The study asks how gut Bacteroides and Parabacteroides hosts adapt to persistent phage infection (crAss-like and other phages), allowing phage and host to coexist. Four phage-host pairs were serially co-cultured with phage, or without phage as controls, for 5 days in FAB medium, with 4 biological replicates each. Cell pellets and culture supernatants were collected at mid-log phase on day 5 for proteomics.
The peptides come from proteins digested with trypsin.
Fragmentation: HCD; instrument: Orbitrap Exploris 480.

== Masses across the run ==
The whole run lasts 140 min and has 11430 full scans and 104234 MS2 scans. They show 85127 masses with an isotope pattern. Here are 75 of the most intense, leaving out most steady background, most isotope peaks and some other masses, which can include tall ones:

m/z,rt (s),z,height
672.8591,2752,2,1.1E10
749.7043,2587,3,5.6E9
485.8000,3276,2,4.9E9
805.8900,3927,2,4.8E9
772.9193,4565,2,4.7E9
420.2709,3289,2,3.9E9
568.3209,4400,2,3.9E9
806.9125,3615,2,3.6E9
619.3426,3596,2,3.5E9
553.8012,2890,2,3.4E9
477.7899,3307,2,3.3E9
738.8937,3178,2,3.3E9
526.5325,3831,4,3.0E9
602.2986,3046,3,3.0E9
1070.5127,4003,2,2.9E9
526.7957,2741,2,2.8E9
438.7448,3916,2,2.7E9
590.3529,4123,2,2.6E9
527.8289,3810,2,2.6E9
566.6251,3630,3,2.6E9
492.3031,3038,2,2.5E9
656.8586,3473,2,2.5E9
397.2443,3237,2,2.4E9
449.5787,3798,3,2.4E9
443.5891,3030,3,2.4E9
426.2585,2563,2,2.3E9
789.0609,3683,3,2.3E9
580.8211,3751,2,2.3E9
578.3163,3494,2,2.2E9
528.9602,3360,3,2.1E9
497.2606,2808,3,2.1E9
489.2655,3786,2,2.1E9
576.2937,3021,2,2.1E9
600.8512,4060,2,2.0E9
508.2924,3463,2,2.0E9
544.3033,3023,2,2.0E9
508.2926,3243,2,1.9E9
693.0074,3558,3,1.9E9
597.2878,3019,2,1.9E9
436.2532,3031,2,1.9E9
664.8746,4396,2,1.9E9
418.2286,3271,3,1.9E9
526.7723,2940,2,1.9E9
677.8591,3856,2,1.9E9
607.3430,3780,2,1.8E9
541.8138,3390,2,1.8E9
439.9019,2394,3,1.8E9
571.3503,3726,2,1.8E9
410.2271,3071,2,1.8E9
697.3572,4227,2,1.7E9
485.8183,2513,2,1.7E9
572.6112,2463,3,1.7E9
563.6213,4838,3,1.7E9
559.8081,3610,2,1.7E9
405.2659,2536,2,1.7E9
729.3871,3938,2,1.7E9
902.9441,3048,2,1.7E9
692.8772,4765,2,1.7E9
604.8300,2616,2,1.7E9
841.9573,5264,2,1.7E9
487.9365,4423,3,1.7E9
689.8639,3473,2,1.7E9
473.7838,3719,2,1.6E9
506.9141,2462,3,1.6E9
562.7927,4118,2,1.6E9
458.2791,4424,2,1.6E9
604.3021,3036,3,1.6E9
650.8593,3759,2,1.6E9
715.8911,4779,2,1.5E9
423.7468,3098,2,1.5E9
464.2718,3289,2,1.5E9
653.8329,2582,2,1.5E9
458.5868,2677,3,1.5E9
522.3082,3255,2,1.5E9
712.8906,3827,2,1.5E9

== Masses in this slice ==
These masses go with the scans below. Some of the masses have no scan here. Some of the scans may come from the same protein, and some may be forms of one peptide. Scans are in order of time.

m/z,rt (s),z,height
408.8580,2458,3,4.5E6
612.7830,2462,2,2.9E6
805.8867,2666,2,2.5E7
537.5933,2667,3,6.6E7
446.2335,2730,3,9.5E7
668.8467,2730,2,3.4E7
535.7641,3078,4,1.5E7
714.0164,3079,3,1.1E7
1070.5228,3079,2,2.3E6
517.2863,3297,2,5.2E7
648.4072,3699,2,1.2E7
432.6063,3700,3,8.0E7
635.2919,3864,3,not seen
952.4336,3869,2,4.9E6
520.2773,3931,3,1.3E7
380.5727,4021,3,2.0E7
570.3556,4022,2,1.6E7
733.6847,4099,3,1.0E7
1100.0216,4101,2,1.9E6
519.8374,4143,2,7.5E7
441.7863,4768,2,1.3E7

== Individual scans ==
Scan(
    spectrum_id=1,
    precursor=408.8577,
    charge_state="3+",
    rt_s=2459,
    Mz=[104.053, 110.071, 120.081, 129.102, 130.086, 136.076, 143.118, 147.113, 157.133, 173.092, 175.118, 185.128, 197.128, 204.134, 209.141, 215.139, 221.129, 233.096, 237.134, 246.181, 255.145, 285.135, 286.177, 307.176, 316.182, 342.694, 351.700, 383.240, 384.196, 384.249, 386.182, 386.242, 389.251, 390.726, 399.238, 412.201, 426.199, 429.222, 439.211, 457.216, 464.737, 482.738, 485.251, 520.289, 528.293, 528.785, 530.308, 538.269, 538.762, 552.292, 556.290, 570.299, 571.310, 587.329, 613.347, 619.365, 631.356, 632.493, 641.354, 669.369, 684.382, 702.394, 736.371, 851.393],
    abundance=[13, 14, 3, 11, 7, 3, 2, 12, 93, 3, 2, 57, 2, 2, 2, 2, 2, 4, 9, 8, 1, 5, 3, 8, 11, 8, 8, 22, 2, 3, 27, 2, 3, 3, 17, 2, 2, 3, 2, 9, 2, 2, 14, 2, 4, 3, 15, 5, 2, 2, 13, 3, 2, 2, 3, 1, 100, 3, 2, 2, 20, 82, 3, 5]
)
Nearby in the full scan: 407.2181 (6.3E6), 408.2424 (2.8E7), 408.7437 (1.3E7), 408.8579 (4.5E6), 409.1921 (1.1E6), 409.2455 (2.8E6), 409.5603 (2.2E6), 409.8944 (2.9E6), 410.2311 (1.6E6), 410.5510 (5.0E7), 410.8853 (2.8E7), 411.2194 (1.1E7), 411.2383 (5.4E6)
Matched peaks: Imm-M = 104.053 | y1-H2O = 129.102 | y1-NH3 = 130.086 | y1 = 147.113 | y2 = 204.134 | a2 = 233.096 | y4 = 389.251 | y8 2+ = 426.199 | y9 2+ = 482.738 | y5 = 520.289 | y7 = 736.371 | y8 = 851.393
Ranking:
1. MEIDDTMGKGK, probability 90%
Source protein: Lysine--tRNA ligase (lysS, A0A414LGS5, Bacteroides intestinalis)
Likely interfering peptide: LATFHVK, 2+, precursor 408.24. Ions: b2 = 185.128 | y2 = 246.181 | b3 = 286.177 | y3 = 383.240 | y4 = 530.308 | b5 = 570.299 | y5 = 631.356 | b6 = 669.369 | y6 = 702.394

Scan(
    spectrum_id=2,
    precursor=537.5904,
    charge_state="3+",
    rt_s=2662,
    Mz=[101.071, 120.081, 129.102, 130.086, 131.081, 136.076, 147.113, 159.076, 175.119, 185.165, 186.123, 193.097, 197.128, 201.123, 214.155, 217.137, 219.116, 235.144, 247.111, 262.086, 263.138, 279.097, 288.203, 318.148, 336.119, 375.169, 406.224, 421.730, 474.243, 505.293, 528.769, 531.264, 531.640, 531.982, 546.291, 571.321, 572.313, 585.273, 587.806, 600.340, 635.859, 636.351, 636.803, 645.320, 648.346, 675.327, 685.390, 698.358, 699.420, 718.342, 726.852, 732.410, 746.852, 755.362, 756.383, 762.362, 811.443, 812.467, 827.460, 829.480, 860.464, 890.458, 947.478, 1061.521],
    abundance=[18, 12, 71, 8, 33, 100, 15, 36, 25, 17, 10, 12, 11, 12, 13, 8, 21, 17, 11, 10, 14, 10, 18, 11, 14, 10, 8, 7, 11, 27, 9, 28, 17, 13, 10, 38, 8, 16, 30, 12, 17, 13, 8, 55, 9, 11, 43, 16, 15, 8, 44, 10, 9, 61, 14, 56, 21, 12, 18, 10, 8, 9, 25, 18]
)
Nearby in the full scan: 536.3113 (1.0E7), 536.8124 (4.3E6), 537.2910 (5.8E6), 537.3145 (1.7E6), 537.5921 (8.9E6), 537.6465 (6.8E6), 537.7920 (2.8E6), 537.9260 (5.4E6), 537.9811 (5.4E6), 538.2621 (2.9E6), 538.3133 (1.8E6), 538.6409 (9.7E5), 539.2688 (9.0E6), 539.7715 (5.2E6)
Matched peaks: a2 = 131.081 | Imm-Y = 136.076 | b2 = 159.076 | y1 = 175.119 | internal GK = 186.123 | internal YD = 279.097 | y2 = 288.203 | internal GYD = 336.119 | y8 2+ = 474.243 | y9 2+ = 531.264 | y4 = 546.291 | y10 2+ = 587.806 | y11-NH3 2+ = 636.803 | y11 2+ = 645.320 | y5 = 675.327 | y12-NH3 2+ = 718.342 | y12 2+ = 726.852 | y13-NH3 2+ = 746.852 | y13 2+ = 755.362 | y6 = 762.362 | y7 = 890.458 | y8 = 947.478 | y9 = 1061.521
Ranking:
1. TGYDLNGKSEEEIR, probability 90%
Source protein: Lysine--tRNA ligase (lysS, A0A414LGS5, Bacteroides intestinalis)

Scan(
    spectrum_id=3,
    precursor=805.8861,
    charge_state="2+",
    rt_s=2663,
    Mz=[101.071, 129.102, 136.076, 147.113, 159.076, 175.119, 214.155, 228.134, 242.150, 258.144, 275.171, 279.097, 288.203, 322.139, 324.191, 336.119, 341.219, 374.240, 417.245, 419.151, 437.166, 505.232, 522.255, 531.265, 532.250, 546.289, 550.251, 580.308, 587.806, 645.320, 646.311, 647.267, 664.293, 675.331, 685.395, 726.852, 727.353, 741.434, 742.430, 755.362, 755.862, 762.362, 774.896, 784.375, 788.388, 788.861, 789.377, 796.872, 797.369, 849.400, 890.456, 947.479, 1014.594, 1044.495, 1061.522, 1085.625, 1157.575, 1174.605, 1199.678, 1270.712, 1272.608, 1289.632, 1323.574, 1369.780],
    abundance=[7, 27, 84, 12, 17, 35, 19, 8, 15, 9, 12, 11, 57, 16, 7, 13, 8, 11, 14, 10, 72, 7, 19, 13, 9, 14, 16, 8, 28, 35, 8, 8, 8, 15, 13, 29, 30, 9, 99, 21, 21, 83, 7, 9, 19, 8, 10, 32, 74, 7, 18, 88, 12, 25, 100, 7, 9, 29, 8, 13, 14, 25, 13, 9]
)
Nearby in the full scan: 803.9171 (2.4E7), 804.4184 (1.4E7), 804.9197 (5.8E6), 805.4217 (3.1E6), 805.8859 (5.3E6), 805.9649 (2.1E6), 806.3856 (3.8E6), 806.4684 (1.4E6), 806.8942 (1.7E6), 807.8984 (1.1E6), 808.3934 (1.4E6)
The same neutral mass as scan 2, in a different charge state and at about the same time. Recurring here: scan 2's y7, y8, y9, y9 2+, y10 2+, y11 2+, y12 2+ and y13 2+.
Matched peaks: Imm-Y = 136.076 | b2 = 159.076 | y1 = 175.119 | internal LN = 228.134 | internal YD = 279.097 | y2 = 288.203 | b3 = 322.139 | internal GYD = 336.119 | y3 = 417.245 | b4 = 437.166 | y9-H2O 2+ = 522.255 | y9 2+ = 531.265 | y4 = 546.289 | b5 = 550.251 | y10 2+ = 587.806 | y11 2+ = 645.320 | b6-NH3 = 647.267 | b6 = 664.293 | y5 = 675.331 | y12 2+ = 726.852 | y12 2+ 13C = 727.353 | y13 2+ = 755.362 | y13 2+ 13C = 755.862 | y6 = 762.362 | precursor-NH3 2+ = 797.369 | y7 = 890.456 | y8 = 947.479 | y9-NH3 = 1044.495 | y9 = 1061.522 | y10-NH3 = 1157.575 | y10 = 1174.605 | y11-NH3 = 1272.608 | y11 = 1289.632 | b12 = 1323.574
Ranking:
1. TGYDLNGKSEEEIR, probability 99%
Source protein: Lysine--tRNA ligase (lysS, A0A414LGS5, Bacteroides intestinalis)
Likely interfering peptide: QIVANAGKEGAVVVQK, 2+, precursor 805.97. Ions: y1 = 147.113 | b2 = 242.150 | y2 = 275.171 | b3 = 341.219 | y3 = 374.240 | y10 = 1014.594 | y11 = 1085.625 | y12 = 1199.678 | y13 = 1270.712 | y14 = 1369.780

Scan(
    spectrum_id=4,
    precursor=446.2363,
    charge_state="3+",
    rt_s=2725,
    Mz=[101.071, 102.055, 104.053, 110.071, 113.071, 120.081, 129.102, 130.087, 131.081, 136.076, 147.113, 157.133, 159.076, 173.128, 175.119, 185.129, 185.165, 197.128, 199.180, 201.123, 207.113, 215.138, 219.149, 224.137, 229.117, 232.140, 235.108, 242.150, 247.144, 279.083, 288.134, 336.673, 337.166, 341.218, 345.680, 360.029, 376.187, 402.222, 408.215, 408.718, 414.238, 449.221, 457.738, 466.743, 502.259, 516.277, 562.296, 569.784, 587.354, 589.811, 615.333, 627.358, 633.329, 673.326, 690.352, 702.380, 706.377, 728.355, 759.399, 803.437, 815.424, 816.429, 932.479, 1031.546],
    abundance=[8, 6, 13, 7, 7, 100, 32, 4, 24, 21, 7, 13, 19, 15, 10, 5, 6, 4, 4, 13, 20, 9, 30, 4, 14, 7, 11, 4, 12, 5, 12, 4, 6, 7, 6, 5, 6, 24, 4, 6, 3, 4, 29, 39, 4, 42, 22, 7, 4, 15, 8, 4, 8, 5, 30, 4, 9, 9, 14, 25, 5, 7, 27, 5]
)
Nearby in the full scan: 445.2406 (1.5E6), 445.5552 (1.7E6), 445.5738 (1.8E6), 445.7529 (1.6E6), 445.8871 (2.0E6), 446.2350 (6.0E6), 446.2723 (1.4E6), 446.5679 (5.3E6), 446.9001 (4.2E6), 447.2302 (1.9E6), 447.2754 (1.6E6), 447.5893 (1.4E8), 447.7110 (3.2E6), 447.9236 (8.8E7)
Matched peaks: Imm-Q = 101.071 | Imm-E = 102.055 | Imm-F = 120.081 | a2 = 131.081 | b2 = 159.076 | y1 = 175.119 | internal VE-CO = 201.123 | internal SF-CO = 207.113 | internal FV-CO = 219.149 | y4 2+ = 224.137 | internal VE = 229.117 | y2 = 232.140 | internal SF = 235.108 | internal LQ = 242.150 | internal FV = 247.144 | b3-H2O = 288.134 | y6-H2O 2+ = 336.673 | y6-NH3 2+ = 337.166 | y6 2+ = 345.680 | internal FVE = 376.187 | y7 2+ = 402.222 | y8-H2O 2+ = 457.738 | y8 2+ = 466.743 | y9 2+ = 516.277 | y5 = 562.296 | y10 2+ = 589.811 | y11 2+ = 633.329 | y6-NH3 = 673.326 | y6 = 690.352 | y7 = 803.437 | y8 = 932.479 | y9 = 1031.546
Ranking:
1. ASFVELQDSKGR, probability 90%
Source protein: Lysine--tRNA ligase (lysS, A0A414LGS5, Bacteroides intestinalis)

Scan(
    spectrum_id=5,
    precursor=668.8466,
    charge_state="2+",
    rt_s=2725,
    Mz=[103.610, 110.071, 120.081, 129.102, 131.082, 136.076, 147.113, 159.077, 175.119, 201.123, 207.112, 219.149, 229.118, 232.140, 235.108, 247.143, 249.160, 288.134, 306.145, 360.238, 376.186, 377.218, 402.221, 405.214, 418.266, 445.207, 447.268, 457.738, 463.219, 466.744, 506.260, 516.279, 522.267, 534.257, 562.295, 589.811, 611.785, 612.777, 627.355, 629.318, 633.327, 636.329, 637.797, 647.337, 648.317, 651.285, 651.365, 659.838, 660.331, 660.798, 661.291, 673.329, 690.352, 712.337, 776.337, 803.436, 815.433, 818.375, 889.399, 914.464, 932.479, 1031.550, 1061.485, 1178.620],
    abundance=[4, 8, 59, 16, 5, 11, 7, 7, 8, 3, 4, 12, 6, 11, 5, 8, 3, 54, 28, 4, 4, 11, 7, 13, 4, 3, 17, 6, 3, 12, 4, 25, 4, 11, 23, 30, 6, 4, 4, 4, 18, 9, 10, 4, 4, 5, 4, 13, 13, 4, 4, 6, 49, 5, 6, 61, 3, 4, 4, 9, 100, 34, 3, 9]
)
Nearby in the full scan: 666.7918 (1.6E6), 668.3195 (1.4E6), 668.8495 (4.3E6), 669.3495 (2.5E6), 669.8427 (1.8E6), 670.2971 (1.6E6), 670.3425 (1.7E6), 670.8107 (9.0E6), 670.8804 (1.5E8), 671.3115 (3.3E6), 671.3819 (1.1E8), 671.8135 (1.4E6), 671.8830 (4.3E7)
Same neutral mass as scan 4, in a different charge state and at about the same time. Shared peaks include that scan's y7, y7 2+, y8, y8 2+, y9, y9 2+, y10 2+ and y11 2+.
Matched peaks: Imm-F = 120.081 | a2 = 131.082 | b2 = 159.077 | y1 = 175.119 | internal VE-CO = 201.123 | internal SF-CO = 207.112 | internal FV-CO = 219.149 | internal VE = 229.118 | y2 = 232.140 | internal SF = 235.108 | internal FV = 247.143 | b3-H2O = 288.134 | b3 = 306.145 | y3 = 360.238 | internal FVE = 376.186 | a4 = 377.218 | y7 2+ = 402.221 | b4 = 405.214 | y4 = 447.268 | y8-H2O 2+ = 457.738 | internal SFVE = 463.219 | y8 2+ = 466.744 | a5 = 506.260 | y9 2+ = 516.279 | b5 = 534.257 | y5 = 562.295 | y10 2+ = 589.811 | y11 2+ = 633.327 | b6 = 647.337 | precursor-H2O 2+ = 659.838 | precursor-NH3 2+ = 660.331 | y6-NH3 = 673.329 | y6 = 690.352 | y7 = 803.436 | y8-H2O = 914.464 | y8 = 932.479 | y9 = 1031.550 | y10 = 1178.620
Ranking:
1. ASFVELQDSKGR, probability 99%
Source protein: Lysine--tRNA ligase (lysS, A0A414LGS5, Bacteroides intestinalis)

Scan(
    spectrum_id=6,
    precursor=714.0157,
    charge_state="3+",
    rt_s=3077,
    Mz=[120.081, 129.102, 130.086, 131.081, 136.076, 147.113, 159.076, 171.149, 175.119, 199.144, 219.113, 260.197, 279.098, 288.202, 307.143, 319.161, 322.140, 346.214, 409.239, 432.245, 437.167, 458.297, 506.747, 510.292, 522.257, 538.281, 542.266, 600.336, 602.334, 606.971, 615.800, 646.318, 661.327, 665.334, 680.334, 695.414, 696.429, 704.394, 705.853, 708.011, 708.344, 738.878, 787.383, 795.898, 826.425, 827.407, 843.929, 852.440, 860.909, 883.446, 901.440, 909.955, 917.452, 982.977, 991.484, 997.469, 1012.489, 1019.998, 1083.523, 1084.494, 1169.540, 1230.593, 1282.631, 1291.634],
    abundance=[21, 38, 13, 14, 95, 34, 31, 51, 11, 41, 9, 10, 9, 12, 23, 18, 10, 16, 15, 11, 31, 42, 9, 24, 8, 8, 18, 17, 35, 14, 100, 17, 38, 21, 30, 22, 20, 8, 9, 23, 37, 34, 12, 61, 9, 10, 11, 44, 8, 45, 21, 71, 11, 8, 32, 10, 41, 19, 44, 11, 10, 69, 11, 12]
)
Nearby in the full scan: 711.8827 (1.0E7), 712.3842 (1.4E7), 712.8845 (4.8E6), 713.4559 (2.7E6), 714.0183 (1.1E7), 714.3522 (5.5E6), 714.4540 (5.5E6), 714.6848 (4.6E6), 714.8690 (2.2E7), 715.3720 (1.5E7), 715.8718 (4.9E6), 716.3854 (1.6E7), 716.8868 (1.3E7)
Compared with scan 3, this peptide measures about 529.27 Da heavier. Recurring here: scan 3's b2, b3 and b4. Moved by the same mass, divided by the ion's charge: scan 3's y1 to 704.394 (y5 here), y6 to 1291.634 (y10 here), y9 2+ to 795.898 (y13 2+ here), y10 2+ to 852.440 (y14 2+ here), y11 2+ to 909.955 (y15 2+ here).
Matched peaks: y1-H2O = 129.102 | y1-NH3 = 130.086 | a2 = 131.081 | Imm-Y = 136.076 | y1 = 147.113 | b2 = 159.076 | internal YD = 279.098 | y2 = 307.143 | b3 = 322.140 | y6 2+ = 409.239 | b4 = 437.167 | y8 2+ = 538.281 | y15 3+ = 606.971 | y10 2+ = 646.318 | y16 3+ = 661.327 | y17 3+ = 680.334 | y5 = 704.394 | precursor-H2O 3+ = 708.011 | precursor-NH3 3+ = 708.344 | y12 2+ = 738.878 | y13-NH3 2+ = 787.383 | y13 2+ = 795.898 | y14-NH3 2+ = 843.929 | y14 2+ = 852.440 | b15 2+ = 860.909 | y15-NH3 2+ = 901.440 | y15 2+ = 909.955 | b16 2+ = 917.452 | y16-NH3 2+ = 982.977 | y16 2+ = 991.484 | b17 2+ = 997.469 | y17 2+ = 1019.998 | y10 = 1291.634
Ranking:
1. TGYDLNGKSEEEIRQIC[+57.0215]K, probability 99%
Source protein: Lysine--tRNA ligase (lysS, A0A414LGS5, Bacteroides intestinalis)
Likely interfering peptide: VVFAEGSHPNMLK, 2+, precursor 714.87. Ions: b2 = 199.144 | y2 = 260.197 | b3 = 346.214 | y5 = 602.334 | y7 = 826.425 | b8 = 827.407 | y8 = 883.446 | y9 = 1012.489 | y10 = 1083.523 | b11 = 1169.540 | y11 = 1230.593 | b12 = 1282.631

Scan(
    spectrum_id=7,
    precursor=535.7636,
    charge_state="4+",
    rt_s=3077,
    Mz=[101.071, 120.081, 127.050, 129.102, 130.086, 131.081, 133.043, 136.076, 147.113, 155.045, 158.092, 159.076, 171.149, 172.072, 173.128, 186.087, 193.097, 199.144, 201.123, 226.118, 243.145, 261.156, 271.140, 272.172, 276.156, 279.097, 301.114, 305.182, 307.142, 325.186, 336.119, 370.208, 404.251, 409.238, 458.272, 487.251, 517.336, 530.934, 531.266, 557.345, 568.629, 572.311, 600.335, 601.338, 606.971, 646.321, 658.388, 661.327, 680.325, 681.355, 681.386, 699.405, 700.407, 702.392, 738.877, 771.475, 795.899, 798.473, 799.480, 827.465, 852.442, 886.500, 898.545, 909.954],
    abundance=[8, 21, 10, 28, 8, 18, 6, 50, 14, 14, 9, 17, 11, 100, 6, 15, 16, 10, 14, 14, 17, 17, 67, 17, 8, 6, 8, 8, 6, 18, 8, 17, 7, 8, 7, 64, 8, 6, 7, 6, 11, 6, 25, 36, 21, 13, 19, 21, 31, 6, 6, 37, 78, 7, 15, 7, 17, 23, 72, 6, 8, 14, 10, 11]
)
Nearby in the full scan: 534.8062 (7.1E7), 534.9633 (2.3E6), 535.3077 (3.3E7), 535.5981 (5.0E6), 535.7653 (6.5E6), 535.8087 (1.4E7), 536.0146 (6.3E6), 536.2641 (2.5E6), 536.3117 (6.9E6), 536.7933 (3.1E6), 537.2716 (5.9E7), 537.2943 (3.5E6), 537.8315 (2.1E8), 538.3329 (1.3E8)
The same neutral mass as scan 6, at another charge and at about the same time. Shared peaks include scan 6's y6 2+, y10 2+, y12 2+, y13 2+, y14 2+, y15 2+, y15 3+ and y16 3+.
Matched peaks: Imm-Q = 101.071 | y1-H2O = 129.102 | y1-NH3 = 130.086 | a2 = 131.081 | Imm-C(cam) = 133.043 | Imm-Y = 136.076 | y1 = 147.113 | b2 = 159.076 | y2 = 307.142 | internal GYD = 336.119 | y6 2+ = 409.238 | y13 3+ = 530.934 | precursor-H2O 4+ = 531.266 | y14 3+ = 568.629 | y15 3+ = 606.971 | y10 2+ = 646.321 | y16 3+ = 661.327 | y12 2+ = 738.877 | y13 2+ = 795.899 | y14 2+ = 852.442 | y15 2+ = 909.954
Ranking:
1. TGYDLNGKSEEEIRQIC[+57.0215]K, probability 99%
Source protein: Lysine--tRNA ligase (lysS, A0A414LGS5, Bacteroides intestinalis)
Likely interfering peptide: GNVVVLPENK, 2+, precursor 534.81. Ions: b2 = 172.072 | y2 = 261.156 | b3 = 271.140 | b4 = 370.208 | y4 = 487.251 | y5 = 600.335 | y6 = 699.405 | y7 = 798.473

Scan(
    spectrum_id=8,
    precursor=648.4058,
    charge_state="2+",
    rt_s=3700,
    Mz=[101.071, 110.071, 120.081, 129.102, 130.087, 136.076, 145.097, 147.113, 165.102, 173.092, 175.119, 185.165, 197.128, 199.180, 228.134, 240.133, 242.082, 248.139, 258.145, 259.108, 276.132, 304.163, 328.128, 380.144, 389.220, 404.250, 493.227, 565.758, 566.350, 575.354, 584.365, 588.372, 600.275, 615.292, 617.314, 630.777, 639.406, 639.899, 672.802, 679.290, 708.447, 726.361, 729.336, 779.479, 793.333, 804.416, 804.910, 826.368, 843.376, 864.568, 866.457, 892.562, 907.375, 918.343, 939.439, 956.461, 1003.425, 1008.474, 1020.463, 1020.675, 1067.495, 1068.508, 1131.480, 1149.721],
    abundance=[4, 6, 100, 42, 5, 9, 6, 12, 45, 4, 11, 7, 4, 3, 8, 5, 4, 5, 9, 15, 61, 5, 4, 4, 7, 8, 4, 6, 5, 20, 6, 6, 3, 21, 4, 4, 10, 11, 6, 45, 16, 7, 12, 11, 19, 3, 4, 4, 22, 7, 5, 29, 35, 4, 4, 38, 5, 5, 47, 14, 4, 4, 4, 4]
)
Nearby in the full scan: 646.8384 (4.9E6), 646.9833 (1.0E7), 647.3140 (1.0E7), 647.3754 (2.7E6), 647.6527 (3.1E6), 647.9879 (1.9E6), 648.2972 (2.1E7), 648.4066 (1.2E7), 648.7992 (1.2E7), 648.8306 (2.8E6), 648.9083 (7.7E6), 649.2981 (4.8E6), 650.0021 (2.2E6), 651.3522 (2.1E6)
Matched peaks: y1-H2O = 129.102 | y1-NH3 = 130.087 | y1 = 147.113 | y2-H2O = 258.145 | y3 = 404.250 | b10-H2O 2+ = 566.350 | b10 2+ = 575.354 | y5 = 588.372 | precursor-H2O 2+ = 639.406 | precursor-NH3 2+ = 639.899 | b6 = 708.447 | b7 = 779.479 | a8 = 864.568 | b8 = 892.562
Ranking:
1. RLPILDAIKEK, probability 99%
Source protein: Lysine--tRNA ligase (lysS, A0A414LGS5, Bacteroides intestinalis)
Likely interfering peptide: FQLNNPMM[+15.9949]ER, 2+, precursor 648.30. Ions: y1 = 175.119 | y2 = 304.163 | b3 = 389.220 | y5 = 679.290 | y6 = 793.333 | y7 = 907.375 | y8 = 1020.463

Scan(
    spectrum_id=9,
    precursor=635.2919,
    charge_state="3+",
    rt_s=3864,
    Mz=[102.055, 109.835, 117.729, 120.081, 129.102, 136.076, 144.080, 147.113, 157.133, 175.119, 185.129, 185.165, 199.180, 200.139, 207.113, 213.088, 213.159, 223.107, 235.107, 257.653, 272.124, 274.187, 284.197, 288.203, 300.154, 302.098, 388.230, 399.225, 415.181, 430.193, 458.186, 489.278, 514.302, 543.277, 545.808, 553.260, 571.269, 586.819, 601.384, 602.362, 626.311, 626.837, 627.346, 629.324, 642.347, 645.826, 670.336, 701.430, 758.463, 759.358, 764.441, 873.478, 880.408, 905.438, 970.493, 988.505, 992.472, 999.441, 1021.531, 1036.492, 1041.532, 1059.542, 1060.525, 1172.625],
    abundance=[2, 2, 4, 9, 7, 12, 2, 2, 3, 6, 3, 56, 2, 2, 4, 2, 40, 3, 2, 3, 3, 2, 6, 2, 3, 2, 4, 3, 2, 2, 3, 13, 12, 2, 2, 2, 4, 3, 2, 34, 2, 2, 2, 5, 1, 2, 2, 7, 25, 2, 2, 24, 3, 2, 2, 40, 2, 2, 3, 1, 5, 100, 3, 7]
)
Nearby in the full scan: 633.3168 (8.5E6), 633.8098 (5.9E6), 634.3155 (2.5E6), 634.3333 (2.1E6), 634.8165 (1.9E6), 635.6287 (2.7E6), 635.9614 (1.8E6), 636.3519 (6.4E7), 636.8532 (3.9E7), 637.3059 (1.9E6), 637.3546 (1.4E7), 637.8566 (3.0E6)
Matched peaks: Imm-E = 102.055 | Imm-F = 120.081 | Imm-Y = 136.076 | y1 = 175.119 | y4 2+ = 257.653 | y2 = 288.203 | y4 = 514.302 | y5 = 629.324 | y7 = 905.438 | y8 = 992.472 | b9 = 999.441
Ranking:
1. YKDGVAYDSFEDPELR, probability 90%
Source protein: Lysine--tRNA ligase (lysS, A0A414LGS5, Bacteroides intestinalis)

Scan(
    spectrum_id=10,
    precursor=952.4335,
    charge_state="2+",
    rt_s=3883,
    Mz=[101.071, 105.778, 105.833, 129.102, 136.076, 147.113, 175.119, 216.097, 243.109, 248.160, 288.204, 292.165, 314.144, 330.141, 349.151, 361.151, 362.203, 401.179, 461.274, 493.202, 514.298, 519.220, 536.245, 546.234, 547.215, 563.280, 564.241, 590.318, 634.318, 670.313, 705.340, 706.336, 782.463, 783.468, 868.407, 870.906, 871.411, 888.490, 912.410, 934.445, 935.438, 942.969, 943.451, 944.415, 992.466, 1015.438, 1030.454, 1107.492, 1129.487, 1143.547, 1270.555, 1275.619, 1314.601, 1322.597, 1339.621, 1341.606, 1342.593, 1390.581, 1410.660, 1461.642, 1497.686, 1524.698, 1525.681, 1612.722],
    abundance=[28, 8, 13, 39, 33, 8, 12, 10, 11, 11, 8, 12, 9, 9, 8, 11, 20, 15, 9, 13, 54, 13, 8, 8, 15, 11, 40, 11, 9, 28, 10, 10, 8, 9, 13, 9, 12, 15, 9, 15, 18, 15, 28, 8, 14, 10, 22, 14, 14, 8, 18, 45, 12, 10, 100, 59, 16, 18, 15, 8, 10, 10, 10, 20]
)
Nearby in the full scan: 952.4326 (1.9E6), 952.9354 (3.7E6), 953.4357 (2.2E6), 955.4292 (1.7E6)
Same neutral mass as scan 9, in a different charge state and at about the same time. Shared peaks include that scan's y1, y2, y4 and y8.
Matched peaks: Imm-Y = 136.076 | y1 = 175.119 | y2 = 288.204 | b2 = 292.165 | y4 = 514.298 | b5 = 563.280 | b6 = 634.318 | y15 2+ = 870.906 | y15 2+ 13C = 871.411 | b8 = 912.410 | y8 = 992.466 | y9 = 1107.492 | b10-NH3 = 1129.487 | y10 = 1270.555 | y11 = 1341.606 | b12 = 1390.581 | y13 = 1497.686 | y14 = 1612.722
Ranking:
1. YKDGVAYDSFEDPELR, probability 90%
Source protein: Lysine--tRNA ligase (lysS, A0A414LGS5, Bacteroides intestinalis)
Likely interfering peptide: YSQNAPLNM[+15.9949]YDEVNTK, 2+, precursor 951.93. Ions: y1 = 147.113 | y2 = 248.160 | y3 = 362.203 | y4 = 461.274 | b4 = 493.202 | b5 = 564.241 | y5 = 590.318 | y6 = 705.340 | y7 = 868.407 | y8 = 1015.438 | y11 = 1339.621 | y12 = 1410.660 | y13 = 1524.698

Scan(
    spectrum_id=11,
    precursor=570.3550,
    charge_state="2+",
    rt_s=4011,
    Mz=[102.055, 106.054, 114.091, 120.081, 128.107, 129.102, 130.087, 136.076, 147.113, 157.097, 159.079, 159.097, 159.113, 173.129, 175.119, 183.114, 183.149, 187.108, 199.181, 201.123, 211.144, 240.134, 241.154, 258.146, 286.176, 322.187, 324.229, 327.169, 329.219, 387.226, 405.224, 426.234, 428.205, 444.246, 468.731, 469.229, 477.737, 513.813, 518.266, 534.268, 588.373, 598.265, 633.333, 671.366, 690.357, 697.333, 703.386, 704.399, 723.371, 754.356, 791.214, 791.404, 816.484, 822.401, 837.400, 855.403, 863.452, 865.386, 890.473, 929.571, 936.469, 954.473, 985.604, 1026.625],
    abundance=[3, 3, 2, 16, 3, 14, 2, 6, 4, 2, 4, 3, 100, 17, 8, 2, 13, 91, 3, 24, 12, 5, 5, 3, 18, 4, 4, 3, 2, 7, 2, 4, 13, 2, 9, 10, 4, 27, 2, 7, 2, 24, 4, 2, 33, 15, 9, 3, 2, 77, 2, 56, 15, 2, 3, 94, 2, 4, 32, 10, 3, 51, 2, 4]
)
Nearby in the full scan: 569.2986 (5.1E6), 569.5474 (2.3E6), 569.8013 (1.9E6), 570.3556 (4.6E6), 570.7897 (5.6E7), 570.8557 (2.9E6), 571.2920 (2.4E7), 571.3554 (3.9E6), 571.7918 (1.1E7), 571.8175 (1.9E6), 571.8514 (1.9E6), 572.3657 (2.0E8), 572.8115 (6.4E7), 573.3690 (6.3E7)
Matched peaks: Imm-E = 102.055 | y1-H2O = 129.102 | y1-NH3 = 130.087 | y1 = 147.113 | a2 = 183.149 | b2 = 211.144 | y2-H2O = 258.146 | y5-NH3 2+ = 286.176 | b3 = 324.229 | y3-NH3 = 387.226 | y9 2+ = 513.813 | y5 = 588.373 | y7 = 816.484 | y8 = 929.571 | y9 = 1026.625
Ranking:
1. LPILDAIKEK, probability 90%
Source protein: Lysine--tRNA ligase (lysS, A0A414LGS5, Bacteroides intestinalis)
Likely interfering peptide: SVVTGVEM[+15.9949]FR, 2+, precursor 570.79. Ions: y1 = 175.119 | b2 = 187.108 | y2 = 322.187 | b5 = 444.246 | y4 = 598.265 | y5 = 697.333 | y6 = 754.356 | y7 = 855.403 | y8 = 954.473

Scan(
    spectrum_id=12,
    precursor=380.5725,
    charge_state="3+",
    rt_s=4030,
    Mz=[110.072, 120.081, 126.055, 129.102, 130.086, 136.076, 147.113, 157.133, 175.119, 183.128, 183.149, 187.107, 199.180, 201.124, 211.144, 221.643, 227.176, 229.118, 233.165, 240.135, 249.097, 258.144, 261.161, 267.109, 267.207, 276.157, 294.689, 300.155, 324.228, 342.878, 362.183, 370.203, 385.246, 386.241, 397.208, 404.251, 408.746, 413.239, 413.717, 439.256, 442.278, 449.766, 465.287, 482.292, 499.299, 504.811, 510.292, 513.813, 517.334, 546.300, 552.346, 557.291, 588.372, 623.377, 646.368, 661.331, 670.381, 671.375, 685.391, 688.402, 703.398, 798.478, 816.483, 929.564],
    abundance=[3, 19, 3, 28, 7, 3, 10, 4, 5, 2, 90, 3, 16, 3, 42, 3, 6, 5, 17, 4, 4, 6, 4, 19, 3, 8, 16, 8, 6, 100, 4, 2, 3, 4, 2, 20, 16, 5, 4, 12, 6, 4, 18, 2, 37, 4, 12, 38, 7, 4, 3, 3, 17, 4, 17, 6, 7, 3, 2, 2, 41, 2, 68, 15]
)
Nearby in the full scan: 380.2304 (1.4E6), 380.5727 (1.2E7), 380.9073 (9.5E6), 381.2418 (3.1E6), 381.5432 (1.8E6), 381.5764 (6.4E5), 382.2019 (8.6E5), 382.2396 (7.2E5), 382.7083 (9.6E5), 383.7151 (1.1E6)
Same neutral mass as scan 11, in a different charge state and at about the same time. The peaks in common include that scan's b2, b3, y1, y5, y7, y8 and y9 2+.
Matched peaks: y1-H2O = 129.102 | y1-NH3 = 130.086 | y1 = 147.113 | a2 = 183.149 | internal IL-CO = 199.180 | internal LD-CO = 201.124 | b2 = 211.144 | internal IL = 227.176 | internal LD = 229.118 | y2-H2O = 258.144 | y2 = 276.157 | y5 2+ = 294.689 | internal LDA = 300.155 | b3 = 324.228 | y9 3+ = 342.878 | y3-H2O = 386.241 | y3 = 404.251 | y7 2+ = 408.746 | internal ILDA = 413.239 | internal PILD = 439.256 | y8 2+ = 465.287 | y9-H2O 2+ = 504.811 | internal PILDA = 510.292 | y9 2+ = 513.813 | y4 = 517.334 | y5 = 588.372 | b6 = 623.377 | y6-H2O = 685.391 | y6 = 703.398 | y7-H2O = 798.478 | y7 = 816.483 | y8 = 929.564
Ranking:
1. LPILDAIKEK, probability 99%
Source protein: Lysine--tRNA ligase (lysS, A0A414LGS5, Bacteroides intestinalis)

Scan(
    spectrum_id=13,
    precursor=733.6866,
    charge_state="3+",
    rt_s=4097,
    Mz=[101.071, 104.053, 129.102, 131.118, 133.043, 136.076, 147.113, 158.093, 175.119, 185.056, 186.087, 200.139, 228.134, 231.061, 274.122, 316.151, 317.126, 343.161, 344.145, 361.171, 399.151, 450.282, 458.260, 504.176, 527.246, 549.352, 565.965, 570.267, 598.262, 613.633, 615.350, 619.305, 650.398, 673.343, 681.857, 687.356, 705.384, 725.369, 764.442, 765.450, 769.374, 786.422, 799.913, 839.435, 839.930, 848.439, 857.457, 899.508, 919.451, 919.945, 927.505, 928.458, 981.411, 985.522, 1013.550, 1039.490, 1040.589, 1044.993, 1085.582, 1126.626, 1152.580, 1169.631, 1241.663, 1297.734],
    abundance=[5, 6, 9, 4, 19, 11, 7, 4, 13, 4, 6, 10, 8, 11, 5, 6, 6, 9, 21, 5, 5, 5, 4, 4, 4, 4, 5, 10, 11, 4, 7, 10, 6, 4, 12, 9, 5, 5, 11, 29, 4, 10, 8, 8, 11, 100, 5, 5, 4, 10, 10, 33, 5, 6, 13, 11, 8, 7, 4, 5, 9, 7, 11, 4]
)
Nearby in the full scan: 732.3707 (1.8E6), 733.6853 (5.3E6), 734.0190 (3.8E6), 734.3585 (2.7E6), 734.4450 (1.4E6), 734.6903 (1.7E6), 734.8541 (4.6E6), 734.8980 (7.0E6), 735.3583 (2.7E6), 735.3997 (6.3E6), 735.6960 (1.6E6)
Matched peaks: Imm-C(cam) = 133.043 | Imm-Y = 136.076 | y1-NH3 = 158.093 | y1 = 175.119 | b2 = 231.061 | internal IC[+57.0215] = 274.122 | a3 = 316.151 | b3 = 344.145 | internal PGED = 399.151 | y3 = 450.282 | b4 = 504.176 | internal PGEDK = 527.246 | y4 = 549.352 | y15 3+ = 619.305 | y5 = 650.398 | y6 = 764.442 | y13 2+ = 799.913 | y14-H2O 2+ = 839.435 | y14-NH3 2+ = 839.930 | y14 2+ = 848.439 | y15-H2O 2+ = 919.451 | y15-NH3 2+ = 919.945 | y7 = 927.505 | y15 2+ = 928.458 | y8 = 1040.589 | y9 = 1169.631 | y10 = 1297.734
Ranking:
1. DDIC[+57.0215]PGEDKELYNTVFKR, probability 99%
Source protein: Lysine--tRNA ligase (lysS, A0A414LGS5, Bacteroides intestinalis)

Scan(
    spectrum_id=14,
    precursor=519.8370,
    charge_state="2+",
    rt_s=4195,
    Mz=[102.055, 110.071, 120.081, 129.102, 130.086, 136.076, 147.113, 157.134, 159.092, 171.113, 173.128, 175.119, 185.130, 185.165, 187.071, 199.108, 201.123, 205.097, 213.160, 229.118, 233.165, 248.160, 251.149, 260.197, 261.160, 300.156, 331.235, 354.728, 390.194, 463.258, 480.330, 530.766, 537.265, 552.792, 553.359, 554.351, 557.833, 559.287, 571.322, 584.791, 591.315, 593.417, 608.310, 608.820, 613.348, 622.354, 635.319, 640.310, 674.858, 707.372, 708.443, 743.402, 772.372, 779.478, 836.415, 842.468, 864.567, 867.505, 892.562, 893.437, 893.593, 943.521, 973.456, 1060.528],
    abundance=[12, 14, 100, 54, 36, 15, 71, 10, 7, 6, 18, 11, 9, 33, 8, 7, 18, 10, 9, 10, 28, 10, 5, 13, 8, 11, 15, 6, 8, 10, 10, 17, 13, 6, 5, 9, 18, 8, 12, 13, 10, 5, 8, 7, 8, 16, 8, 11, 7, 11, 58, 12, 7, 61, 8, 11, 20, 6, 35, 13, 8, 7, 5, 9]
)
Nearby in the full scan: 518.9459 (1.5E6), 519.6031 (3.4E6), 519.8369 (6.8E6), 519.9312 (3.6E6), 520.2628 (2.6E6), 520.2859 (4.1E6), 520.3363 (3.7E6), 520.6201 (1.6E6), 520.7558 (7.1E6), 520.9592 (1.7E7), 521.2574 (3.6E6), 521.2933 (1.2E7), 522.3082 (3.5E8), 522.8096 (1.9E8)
Against scan 8, the neutral mass is about 257.14 Da lighter. Recurring here: that scan's b6, b7, b8 and y1. Shifted by that mass: scan 8's y5 to 331.235 (y3 here).
Matched peaks: y1-H2O = 129.102 | y1-NH3 = 130.086 | y1 = 147.113 | y2 = 260.197 | internal LDA = 300.156 | y3 = 331.235 | b6 2+ = 354.728 | b4 = 480.330 | b5 = 593.417 | b6 = 708.443 | b7 = 779.478 | y8-H2O = 864.567 | b8 = 892.562
Ranking:
1. RLPILDAIK, probability 99%
Source protein: Lysine--tRNA ligase (lysS, A0A414LGS5, Bacteroides intestinalis)
Likely interfering peptide: FGEGIFGADK, 2+, precursor 520.76. Ions: b2 = 205.097 | y5 = 537.265 | y7 = 707.372 | y8 = 836.415 | y9 = 893.437

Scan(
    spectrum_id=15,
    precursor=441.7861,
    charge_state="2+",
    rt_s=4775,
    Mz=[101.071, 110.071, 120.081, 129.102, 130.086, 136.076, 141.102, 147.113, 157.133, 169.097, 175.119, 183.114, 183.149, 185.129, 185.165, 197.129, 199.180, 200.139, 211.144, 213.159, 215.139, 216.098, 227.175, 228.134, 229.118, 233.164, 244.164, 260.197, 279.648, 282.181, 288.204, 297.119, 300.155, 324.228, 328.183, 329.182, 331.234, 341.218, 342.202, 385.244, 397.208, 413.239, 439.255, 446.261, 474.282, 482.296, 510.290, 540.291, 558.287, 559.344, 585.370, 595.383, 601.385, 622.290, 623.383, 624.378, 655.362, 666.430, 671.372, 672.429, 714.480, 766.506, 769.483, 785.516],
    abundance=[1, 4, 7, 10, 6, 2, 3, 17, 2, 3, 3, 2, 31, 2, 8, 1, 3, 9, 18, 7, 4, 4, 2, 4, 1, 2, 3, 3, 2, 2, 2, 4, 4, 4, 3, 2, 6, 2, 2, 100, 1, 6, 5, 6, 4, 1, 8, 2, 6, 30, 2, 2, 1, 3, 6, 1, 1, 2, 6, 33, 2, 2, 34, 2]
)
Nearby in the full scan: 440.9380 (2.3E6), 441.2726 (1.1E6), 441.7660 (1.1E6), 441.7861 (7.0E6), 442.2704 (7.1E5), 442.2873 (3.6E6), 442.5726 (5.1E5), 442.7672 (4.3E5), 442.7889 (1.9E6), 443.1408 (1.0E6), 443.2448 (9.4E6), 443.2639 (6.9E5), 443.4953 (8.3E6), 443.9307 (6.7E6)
Relative to scan 14, the neutral mass is about 156.10 Da lighter. Shared peaks include that scan's y1, y2 and y3. Moved by the same mass: scan 14's b4 to 324.228 (b3 here), b7 to 623.383 (b6 here).
Matched peaks: y1-H2O = 129.102 | y1-NH3 = 130.086 | y1 = 147.113 | internal AI-CO = 157.133 | a2 = 183.149 | internal AI = 185.129 | internal IL-CO = 199.180 | b2 = 211.144 | internal IL = 227.175 | internal LD = 229.118 | y2 = 260.197 | internal LDA = 300.155 | b3 = 324.228 | y3 = 331.234 | internal ILD = 342.202 | y7 2+ = 385.244 | internal ILDA = 413.239 | internal PILD = 439.255 | y4 = 446.261 | internal PILDA = 510.290 | y5 = 559.344 | a6 = 595.383 | b6 = 623.383 | y6 = 672.429 | y7 = 769.483
Ranking:
1. LPILDAIK, probability 99%
Source protein: Lysine--tRNA ligase (lysS, A0A414LGS5, Bacteroides intestinalis)

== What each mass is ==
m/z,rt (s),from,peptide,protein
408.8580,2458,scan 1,MEIDDTMGKGK,lysS
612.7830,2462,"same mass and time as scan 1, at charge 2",MEIDDTMGKGK,lysS
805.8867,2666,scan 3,TGYDLNGKSEEEIR,lysS
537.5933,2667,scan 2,TGYDLNGKSEEEIR,lysS
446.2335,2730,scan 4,ASFVELQDSKGR,lysS
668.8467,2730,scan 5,ASFVELQDSKGR,lysS
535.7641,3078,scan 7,TGYDLNGKSEEEIRQIC[+57.0215]K,lysS
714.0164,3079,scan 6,TGYDLNGKSEEEIRQIC[+57.0215]K,lysS
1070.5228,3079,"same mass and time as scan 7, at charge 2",TGYDLNGKSEEEIRQIC[+57.0215]K,lysS
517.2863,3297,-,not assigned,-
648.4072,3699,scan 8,RLPILDAIKEK,lysS
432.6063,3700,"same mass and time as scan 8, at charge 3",RLPILDAIKEK,lysS
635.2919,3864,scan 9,YKDGVAYDSFEDPELR,lysS
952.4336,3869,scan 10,YKDGVAYDSFEDPELR,lysS
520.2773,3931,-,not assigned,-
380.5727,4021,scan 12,LPILDAIKEK,lysS
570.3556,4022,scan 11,LPILDAIKEK,lysS
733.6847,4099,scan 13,DDIC[+57.0215]PGEDKELYNTVFKR,lysS
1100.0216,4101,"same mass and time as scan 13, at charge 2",DDIC[+57.0215]PGEDKELYNTVFKR,lysS
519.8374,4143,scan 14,RLPILDAIK,lysS
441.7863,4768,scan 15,LPILDAIK,lysS

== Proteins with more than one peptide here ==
- Scans 1, 2, 3, 4, 5, 6, 7, 8, 9, 10, 11, 12, 13, 14 and 15: 10 peptides of Lysine--tRNA ligase (lysS, A0A414LGS5, Bacteroides intestinalis). These scans cover residues 70-81, 89-106, 150-165, 325-353 and 357-367 of its 576 residues.